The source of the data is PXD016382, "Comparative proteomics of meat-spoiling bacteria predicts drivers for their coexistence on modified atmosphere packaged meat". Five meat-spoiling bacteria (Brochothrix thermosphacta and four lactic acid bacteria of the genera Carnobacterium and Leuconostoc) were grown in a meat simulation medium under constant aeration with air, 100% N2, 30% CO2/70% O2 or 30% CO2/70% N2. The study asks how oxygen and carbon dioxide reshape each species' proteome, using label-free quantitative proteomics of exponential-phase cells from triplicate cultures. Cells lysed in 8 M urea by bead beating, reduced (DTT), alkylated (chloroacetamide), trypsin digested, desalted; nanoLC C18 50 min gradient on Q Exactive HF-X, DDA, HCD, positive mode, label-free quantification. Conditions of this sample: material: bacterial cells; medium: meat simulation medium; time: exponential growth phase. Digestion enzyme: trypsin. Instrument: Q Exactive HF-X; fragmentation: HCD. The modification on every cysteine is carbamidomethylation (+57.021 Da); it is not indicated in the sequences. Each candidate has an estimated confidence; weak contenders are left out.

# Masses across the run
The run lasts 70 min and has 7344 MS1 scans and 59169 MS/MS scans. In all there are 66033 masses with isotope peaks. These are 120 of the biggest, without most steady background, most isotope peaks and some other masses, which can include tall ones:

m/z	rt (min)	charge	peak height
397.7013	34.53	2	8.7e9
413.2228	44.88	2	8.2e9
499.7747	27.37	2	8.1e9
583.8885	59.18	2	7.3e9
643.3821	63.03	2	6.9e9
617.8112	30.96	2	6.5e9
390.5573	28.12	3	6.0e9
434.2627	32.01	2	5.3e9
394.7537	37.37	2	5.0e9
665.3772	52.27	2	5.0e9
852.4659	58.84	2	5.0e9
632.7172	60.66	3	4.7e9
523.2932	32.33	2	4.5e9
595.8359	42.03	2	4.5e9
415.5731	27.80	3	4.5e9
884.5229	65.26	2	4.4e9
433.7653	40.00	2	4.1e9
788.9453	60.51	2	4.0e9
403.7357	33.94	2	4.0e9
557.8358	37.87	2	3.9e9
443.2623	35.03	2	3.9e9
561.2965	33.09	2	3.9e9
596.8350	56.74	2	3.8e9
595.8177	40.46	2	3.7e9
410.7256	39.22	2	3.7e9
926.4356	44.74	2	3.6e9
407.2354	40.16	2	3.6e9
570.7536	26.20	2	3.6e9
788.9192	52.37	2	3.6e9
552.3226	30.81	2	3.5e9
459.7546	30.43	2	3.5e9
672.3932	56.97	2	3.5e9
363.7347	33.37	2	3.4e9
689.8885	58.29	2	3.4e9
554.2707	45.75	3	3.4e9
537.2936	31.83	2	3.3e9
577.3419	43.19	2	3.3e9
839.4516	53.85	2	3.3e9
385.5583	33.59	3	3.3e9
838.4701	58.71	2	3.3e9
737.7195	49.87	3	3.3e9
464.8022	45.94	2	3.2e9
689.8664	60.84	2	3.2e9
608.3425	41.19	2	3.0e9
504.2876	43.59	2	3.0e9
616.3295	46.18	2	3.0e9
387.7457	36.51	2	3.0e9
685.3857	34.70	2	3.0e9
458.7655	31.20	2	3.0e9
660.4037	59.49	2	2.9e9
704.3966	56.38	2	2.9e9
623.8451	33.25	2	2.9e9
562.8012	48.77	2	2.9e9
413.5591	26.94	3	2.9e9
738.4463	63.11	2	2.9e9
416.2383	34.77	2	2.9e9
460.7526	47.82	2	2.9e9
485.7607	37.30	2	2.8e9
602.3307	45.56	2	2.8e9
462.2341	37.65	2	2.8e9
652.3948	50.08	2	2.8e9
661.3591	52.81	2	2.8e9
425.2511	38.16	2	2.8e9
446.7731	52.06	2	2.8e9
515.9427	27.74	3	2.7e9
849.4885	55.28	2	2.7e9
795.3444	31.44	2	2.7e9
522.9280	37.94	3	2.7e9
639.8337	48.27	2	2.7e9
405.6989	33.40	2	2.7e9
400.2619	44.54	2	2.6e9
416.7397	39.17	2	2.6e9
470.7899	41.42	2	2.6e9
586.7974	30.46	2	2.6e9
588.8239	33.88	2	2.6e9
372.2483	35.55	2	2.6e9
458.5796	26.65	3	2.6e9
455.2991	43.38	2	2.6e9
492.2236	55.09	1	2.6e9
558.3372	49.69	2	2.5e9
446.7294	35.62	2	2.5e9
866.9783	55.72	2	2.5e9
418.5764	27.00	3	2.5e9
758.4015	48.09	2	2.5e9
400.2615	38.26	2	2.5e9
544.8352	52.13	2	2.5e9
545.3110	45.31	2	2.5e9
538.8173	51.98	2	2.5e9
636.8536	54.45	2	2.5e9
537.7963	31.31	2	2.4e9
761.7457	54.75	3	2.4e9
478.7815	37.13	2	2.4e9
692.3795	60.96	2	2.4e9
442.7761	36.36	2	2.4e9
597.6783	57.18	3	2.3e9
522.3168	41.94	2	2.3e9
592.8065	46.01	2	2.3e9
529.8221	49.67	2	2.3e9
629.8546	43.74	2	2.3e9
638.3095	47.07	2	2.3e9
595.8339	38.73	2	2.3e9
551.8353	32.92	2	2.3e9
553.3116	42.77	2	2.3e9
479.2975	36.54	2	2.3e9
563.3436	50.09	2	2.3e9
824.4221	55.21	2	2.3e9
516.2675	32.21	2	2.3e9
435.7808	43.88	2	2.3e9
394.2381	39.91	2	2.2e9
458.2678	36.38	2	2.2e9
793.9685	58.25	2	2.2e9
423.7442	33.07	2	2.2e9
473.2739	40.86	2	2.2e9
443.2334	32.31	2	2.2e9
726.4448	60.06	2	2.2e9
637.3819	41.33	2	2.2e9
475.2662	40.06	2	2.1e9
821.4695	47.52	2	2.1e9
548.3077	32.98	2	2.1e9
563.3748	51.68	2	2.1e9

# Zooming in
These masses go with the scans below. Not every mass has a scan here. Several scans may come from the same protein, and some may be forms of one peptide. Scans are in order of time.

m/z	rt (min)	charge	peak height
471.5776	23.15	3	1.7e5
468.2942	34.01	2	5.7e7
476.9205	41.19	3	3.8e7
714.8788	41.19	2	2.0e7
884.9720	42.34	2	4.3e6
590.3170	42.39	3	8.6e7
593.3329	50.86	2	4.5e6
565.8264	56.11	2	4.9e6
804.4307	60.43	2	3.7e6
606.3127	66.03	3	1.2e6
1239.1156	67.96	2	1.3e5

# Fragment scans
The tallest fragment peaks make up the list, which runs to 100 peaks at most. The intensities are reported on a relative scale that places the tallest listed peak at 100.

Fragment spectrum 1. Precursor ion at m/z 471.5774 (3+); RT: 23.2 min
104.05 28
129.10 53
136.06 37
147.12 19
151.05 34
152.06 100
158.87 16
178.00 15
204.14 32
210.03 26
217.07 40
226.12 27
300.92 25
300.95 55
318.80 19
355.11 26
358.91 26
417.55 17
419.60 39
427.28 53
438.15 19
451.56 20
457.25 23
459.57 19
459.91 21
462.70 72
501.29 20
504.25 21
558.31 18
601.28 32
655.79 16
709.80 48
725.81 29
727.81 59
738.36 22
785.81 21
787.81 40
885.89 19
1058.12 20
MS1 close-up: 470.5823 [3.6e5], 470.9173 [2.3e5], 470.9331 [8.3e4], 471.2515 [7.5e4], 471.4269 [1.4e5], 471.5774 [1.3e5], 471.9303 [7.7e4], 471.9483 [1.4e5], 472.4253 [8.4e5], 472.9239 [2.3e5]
Likeliest peptide: unidentified

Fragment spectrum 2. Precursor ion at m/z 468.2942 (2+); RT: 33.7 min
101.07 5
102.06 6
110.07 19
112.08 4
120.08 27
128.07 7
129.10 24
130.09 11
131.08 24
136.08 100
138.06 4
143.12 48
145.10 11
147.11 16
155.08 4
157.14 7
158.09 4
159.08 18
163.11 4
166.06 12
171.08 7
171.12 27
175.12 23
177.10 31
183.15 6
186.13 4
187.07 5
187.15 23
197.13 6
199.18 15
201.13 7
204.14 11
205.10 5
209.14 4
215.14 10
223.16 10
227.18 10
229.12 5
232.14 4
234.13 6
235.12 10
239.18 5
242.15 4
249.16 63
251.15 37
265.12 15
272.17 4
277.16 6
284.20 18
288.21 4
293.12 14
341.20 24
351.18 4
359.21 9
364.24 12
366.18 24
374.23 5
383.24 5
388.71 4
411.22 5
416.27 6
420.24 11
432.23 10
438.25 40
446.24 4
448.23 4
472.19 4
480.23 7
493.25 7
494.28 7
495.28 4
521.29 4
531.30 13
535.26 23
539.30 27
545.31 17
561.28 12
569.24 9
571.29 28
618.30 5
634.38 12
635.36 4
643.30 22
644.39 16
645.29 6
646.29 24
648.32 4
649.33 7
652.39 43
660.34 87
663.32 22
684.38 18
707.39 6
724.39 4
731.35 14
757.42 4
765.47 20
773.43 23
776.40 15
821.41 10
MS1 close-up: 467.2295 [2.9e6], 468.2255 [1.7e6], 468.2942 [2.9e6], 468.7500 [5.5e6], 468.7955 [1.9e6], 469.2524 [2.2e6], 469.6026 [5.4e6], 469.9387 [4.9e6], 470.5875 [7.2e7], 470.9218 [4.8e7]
Likeliest peptide: GLILTPHGK
Confidence in the match: 99%
Protein: Manganese transport regulator (mntR, A0A1D2LA14)
Identified fragments: 143.12 (a2); 652.39 (y6); 438.25 (y4); 539.30 (y5); 171.12 (b2); 341.20 (y3); 129.10 (y1-18); 765.47 (y7); 110.07 (immonium H); 284.20 (b3); 147.11 (y1); 634.38 (y6-18); 420.24 (y4-18); 204.14 (y2); 130.09 (y1-17); 374.23 (y7-18(2+)); 383.24 (y7(2+)); 635.36 (y6-17); 521.29 (y5-18); 186.13 (y2-18)

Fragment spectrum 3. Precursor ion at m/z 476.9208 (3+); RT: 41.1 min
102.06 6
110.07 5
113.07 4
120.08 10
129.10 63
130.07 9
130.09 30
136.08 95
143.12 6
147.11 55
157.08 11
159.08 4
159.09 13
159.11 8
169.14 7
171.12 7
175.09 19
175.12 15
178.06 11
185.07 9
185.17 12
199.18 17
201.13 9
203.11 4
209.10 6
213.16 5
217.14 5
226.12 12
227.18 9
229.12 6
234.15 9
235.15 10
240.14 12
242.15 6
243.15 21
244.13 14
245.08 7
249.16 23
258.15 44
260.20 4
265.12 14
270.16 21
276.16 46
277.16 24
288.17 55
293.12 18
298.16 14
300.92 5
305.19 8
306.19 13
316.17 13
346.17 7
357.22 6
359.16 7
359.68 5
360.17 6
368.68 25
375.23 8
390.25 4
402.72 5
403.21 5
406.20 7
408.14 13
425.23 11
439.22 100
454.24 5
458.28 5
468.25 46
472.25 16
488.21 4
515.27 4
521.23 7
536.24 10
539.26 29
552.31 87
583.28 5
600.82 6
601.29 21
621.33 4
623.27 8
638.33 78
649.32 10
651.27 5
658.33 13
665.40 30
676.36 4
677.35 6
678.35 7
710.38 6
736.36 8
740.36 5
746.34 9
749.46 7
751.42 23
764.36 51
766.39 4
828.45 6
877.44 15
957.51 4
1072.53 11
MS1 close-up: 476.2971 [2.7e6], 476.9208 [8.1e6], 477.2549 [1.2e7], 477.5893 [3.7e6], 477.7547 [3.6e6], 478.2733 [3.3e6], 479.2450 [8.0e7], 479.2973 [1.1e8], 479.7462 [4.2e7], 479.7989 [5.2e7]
Likeliest peptide: LDKDEYLIYEK
Confidence in the match: 99%
Protein: Manganese transport regulator (mntR, A0A1D2LA14)
Identified fragments: 439.22 (y3); 136.08 (immonium Y); 552.31 (y4); 129.10 (y1-18); 147.11 (y1); 764.36 (b6); 276.16 (y2); 258.15 (y2-18); 130.09 (y1-17); 665.40 (y5); 277.16 (YL internal); 249.16 (YL-28 internal); 601.29 (b5); 293.12 (EY internal); 199.18 (LI-28 internal); 472.25 (b4); 877.44 (b7); 265.12 (EY-28 internal); 244.13 (DK internal); 658.33 (y10(2+)); 408.14 (DEY internal); 1072.53 (y8); 649.32 (y10-18(2+)); 536.24 (KDEY internal); 130.07 (y2-17(2+)); 227.18 (LI internal); 201.13 (a2); 746.34 (b6-18); 736.36 (a6); 245.08 (DE internal); 406.20 (EYL internal); 521.23 (DEYL internal); 359.16 (DKD internal); 828.45 (y6); 600.82 (y9(2+)); 357.22 (b3); 229.12 (b2); 102.06 (immonium E); 454.24 (b4-18); 583.28 (b5-18); 390.25 (YLI internal); 488.21 (DKDE internal); 957.51 (y7)

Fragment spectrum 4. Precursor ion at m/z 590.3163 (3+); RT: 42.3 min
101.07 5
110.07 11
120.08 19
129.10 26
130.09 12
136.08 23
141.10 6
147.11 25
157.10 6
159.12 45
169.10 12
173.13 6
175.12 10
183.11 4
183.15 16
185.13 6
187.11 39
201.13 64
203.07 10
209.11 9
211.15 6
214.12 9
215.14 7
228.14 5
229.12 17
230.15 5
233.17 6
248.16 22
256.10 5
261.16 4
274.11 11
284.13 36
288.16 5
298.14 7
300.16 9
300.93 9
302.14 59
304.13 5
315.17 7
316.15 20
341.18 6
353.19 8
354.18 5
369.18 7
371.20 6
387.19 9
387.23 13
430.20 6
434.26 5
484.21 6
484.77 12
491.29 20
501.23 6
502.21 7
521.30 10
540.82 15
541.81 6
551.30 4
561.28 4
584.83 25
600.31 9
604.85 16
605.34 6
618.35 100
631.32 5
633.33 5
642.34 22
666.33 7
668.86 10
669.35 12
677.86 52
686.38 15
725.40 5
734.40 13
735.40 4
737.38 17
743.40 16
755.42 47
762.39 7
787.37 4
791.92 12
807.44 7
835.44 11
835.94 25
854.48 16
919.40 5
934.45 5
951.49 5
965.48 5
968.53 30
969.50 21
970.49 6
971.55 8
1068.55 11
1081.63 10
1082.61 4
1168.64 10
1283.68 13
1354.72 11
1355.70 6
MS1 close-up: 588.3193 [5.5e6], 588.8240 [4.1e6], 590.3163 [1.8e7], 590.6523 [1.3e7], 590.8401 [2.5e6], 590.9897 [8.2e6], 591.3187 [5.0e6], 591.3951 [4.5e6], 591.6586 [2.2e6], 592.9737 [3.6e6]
Likeliest peptide: VSDIADSLNVHPSSVTK
Confidence in the match: 99%
Protein: Manganese transport regulator (mntR, A0A1D2LA14)
Identified fragments: 618.35 (y6); 201.13 (SL internal); 302.14 (b3); 677.86 (y13(2+)); 755.42 (y7); 159.12 (a2); 187.11 (b2); 284.13 (b3-18); 968.53 (y9); 129.10 (y1-18); 147.11 (y1); 584.83 (y11(2+)); 248.16 (y2); 642.34 (y12(2+)); 316.15 (SDI internal); 229.12 (DI internal); 854.48 (y8); 1283.68 (y12); 734.40 (y14(2+)); 130.09 (y1-17); 791.92 (y15(2+)); 669.35 (y13-17(2+)); 169.10 (b2-18); 484.77 (y9(2+)); 274.11 (ADS internal); 835.44 (y16(2+)); 110.07 (immonium H); 1354.72 (y13); 203.07 (SD internal); 521.30 (y5); 668.86 (y13-18(2+)); 1168.64 (y11); 214.12 (NV internal); 300.16 (DIA internal); 298.14 (SDI-18 internal); 315.17 (SLN internal); 185.13 (IA internal); 371.20 (PSSV internal); 430.20 (DSLN internal); 173.13 (SL-28 internal); 288.16 (SVT internal); 434.26 (y4); 230.15 (y2-18); 725.40 (y14-18(2+)); 228.14 (LN internal); 256.10 (ADS-18 internal); 183.11 (SL-18 internal)

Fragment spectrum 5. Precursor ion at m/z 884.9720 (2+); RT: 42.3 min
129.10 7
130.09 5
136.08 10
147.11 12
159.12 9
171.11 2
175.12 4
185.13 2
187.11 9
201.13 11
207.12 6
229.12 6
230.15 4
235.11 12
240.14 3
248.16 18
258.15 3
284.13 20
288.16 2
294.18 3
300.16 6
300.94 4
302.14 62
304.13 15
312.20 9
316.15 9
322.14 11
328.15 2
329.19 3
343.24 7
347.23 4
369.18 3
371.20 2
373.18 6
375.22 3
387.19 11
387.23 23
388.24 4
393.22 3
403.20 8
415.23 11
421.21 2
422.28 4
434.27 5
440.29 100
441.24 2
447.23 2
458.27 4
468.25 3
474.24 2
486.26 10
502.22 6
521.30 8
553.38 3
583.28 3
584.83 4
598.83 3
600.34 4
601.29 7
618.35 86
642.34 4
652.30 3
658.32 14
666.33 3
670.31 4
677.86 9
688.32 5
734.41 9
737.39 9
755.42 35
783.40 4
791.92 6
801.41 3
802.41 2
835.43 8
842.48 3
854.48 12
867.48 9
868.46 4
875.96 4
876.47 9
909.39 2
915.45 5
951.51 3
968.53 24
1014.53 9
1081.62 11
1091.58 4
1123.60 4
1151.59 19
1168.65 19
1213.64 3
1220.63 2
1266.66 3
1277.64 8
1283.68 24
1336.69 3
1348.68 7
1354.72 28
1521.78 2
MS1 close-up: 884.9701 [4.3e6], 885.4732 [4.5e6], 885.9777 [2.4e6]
Same neutral mass as scan 4, in a different charge state and at about the same time. Recurring here: scan 4's y11(2+), y12, y12(2+), y13, y13(2+), y14(2+), y15(2+) and y16(2+).
Likeliest peptide: VSDIADSLNVHPSSVTK
Confidence in the match: 99%
Protein: Manganese transport regulator (mntR, A0A1D2LA14)
Identified fragments: 618.35 (y6); 302.14 (b3); 755.42 (y7); 1354.72 (y13); 1283.68 (y12); 968.53 (y9); 387.23 (a4); 284.13 (b3-18); 1168.65 (y11); 1151.59 (b11); 248.16 (y2); 147.11 (y1); 854.48 (y8); 201.13 (SL internal); 1081.62 (y10); 415.23 (b4); 486.26 (b5); 677.86 (y13(2+)); 187.11 (b2); 734.41 (y14(2+)); 316.15 (SDI internal); 1014.53 (b10); 159.12 (a2); 521.30 (y5); 835.43 (y16(2+)); 129.10 (y1-18); 601.29 (b6); 791.92 (y15(2+)); 229.12 (DI internal); 300.16 (DIA internal); 915.45 (b9); 434.27 (y4); 688.32 (b7); 130.09 (y1-17); 600.34 (y6-18); 875.96 (precursor-18(2+)); 670.31 (b7-18); 584.83 (y11(2+)); 458.27 (a5); 1123.60 (a11); 347.23 (y3); 230.15 (y2-18); 783.40 (y15-17(2+)); 642.34 (y12(2+)); 583.28 (b6-18); 1336.69 (y13-18); 468.25 (b5-18); 801.41 (b8); 951.51 (y9-17); 1266.66 (y12-17); 288.16 (SVT internal); 1521.78 (b15); 185.13 (IA internal); 371.20 (PSSV internal)

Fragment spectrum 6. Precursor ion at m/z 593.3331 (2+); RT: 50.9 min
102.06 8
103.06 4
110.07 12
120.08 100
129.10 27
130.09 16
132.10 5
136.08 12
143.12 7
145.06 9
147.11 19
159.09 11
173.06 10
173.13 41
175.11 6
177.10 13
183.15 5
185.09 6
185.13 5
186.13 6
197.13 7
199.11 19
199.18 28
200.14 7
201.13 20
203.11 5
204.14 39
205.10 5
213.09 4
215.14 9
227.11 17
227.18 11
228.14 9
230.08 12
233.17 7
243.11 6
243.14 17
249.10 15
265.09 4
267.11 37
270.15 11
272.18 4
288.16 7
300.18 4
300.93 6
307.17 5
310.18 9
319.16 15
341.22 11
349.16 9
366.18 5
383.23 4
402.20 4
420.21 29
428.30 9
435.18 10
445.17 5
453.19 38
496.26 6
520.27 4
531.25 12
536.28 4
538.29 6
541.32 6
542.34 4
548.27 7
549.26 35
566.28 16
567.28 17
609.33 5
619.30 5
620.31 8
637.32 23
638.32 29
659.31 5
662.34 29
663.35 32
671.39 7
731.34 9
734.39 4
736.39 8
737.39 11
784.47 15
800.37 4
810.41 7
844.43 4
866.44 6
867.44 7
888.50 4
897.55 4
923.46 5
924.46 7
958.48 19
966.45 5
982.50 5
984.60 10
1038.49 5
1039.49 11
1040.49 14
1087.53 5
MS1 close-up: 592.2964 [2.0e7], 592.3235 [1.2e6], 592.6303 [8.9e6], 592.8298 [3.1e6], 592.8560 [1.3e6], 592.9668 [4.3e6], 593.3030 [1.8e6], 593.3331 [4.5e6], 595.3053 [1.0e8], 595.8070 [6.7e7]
Likeliest peptide: IINLATLSDHS as its M+2 isotope
Confidence in the match: 35%
Protein: TetR/AcrR family transcriptional regulator (CNY62_07740, A0A1D2LYV7), if the peptide is right
Identified fragments: 199.18 (a2); 110.07 (immonium H); 227.18 (b2); 341.22 (b3); 243.11 (y2); 659.31 (y6); 445.17 (y4)

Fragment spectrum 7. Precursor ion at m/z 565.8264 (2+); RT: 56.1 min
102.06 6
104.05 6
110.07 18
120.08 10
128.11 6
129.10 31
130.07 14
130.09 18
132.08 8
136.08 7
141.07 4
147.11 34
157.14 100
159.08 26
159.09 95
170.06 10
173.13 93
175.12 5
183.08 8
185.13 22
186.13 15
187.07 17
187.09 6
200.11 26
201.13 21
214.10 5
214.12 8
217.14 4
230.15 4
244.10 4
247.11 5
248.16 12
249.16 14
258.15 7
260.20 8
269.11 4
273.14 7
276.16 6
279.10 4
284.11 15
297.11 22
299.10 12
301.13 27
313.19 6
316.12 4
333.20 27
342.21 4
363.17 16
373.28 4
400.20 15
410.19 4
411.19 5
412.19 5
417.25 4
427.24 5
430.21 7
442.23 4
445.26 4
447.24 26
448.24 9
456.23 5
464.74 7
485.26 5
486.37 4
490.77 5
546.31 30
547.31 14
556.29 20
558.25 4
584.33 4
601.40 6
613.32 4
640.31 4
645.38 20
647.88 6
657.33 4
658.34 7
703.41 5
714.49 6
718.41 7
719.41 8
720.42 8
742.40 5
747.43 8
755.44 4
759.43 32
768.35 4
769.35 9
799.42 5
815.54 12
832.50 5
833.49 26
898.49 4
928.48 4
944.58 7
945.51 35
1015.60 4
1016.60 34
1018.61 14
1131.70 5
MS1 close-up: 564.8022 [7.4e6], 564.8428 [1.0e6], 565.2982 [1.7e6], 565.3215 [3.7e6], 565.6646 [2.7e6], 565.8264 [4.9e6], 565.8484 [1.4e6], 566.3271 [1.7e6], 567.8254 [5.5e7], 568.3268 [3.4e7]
Likeliest peptide: DAETLDLLIK
Confidence in the match: 90%
Protein: TetR/AcrR family transcriptional regulator (CNY62_07740, A0A1D2LYV7)
Identified fragments: 147.11 (y1); 129.10 (y1-18); 159.08 (a2); 130.09 (y1-17); 187.07 (b2); 815.54 (y7); 260.20 (y2); 944.58 (y8); 601.40 (y5); 102.06 (immonium E); 714.49 (y6); 373.28 (y3); 486.37 (y4); 316.12 (b3)

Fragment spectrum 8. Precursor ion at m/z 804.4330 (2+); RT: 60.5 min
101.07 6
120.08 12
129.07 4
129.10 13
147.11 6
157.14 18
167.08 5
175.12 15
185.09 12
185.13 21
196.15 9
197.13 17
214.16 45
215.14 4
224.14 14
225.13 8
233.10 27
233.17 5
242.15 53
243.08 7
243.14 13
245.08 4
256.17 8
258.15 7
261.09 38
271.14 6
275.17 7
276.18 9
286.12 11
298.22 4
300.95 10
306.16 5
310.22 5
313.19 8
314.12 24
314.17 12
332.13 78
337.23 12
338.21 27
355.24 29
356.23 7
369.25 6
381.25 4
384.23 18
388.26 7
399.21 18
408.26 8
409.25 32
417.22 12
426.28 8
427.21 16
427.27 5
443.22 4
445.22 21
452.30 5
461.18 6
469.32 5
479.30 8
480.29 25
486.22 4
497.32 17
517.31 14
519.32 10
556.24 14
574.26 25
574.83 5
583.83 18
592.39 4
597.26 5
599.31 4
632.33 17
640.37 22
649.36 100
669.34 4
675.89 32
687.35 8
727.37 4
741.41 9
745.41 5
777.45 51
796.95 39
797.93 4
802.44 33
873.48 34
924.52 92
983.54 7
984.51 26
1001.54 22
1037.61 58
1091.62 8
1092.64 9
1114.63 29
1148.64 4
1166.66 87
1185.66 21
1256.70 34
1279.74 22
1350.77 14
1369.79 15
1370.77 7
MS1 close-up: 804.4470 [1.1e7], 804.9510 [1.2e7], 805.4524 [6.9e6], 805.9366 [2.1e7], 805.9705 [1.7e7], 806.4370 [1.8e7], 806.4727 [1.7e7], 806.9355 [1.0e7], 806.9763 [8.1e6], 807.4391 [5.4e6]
Likeliest peptide: unidentified

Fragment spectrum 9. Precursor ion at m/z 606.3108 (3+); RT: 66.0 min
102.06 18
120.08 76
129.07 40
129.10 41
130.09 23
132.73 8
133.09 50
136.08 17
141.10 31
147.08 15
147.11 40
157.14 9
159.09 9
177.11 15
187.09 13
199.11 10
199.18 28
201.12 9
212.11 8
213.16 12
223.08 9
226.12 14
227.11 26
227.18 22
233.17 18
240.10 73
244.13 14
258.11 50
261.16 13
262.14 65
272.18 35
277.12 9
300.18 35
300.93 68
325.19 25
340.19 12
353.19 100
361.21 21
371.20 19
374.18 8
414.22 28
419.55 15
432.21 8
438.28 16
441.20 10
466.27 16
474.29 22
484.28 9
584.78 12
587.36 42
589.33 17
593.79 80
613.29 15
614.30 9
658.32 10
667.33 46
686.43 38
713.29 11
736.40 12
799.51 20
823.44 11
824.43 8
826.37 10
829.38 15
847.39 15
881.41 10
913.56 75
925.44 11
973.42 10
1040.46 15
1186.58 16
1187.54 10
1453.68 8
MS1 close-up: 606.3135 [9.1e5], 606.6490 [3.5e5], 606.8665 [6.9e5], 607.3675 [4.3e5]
Likeliest peptide: not identified

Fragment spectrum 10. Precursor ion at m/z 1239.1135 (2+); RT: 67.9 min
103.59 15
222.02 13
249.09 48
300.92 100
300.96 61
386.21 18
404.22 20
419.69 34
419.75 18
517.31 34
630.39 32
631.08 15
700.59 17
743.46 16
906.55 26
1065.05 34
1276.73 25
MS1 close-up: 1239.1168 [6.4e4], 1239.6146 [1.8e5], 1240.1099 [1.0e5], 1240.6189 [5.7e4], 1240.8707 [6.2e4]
Likeliest peptide: M[Oxidation]TTPSM[Oxidation]EDYIEQIYLLIEQK
Confidence in the match: 90%
Protein: Manganese transport regulator (mntR, A0A1D2LA14)
Identified fragments: 249.09 (b2); 517.31 (y4); 630.39 (y5); 906.55 (y7); 1276.73 (y10); 404.22 (y3); 386.21 (y3-18); 743.46 (y6)

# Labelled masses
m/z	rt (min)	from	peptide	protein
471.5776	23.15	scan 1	unknown	-
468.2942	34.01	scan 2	GLILTPHGK	mntR
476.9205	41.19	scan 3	LDKDEYLIYEK	mntR
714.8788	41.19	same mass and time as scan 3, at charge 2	LDKDEYLIYEK	mntR
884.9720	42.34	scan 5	VSDIADSLNVHPSSVTK	mntR
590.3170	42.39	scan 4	VSDIADSLNVHPSSVTK	mntR
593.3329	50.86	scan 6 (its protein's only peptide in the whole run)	IINLATLSDHS as its M+2 isotope (only a guess)	TetR/AcrR family transcriptional regulator (A0A1D2LYV7), if the peptide is right (rests on one peptide)
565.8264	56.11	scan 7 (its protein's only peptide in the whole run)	DAETLDLLIK	TetR/AcrR family transcriptional regulator (A0A1D2LYV7) (rests on one peptide)
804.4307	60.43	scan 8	unknown	-
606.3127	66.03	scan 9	unknown	-
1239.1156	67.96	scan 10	M[Oxidation]TTPSM[Oxidation]EDYIEQIYLLIEQK	mntR

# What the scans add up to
- Scans 2, 3, 4, 5 and 10: 4 peptides of Manganese transport regulator (mntR, A0A1D2LA14). These scans cover residues 1-20, 25-41, 46-56 and 59-67 of its 136 residues.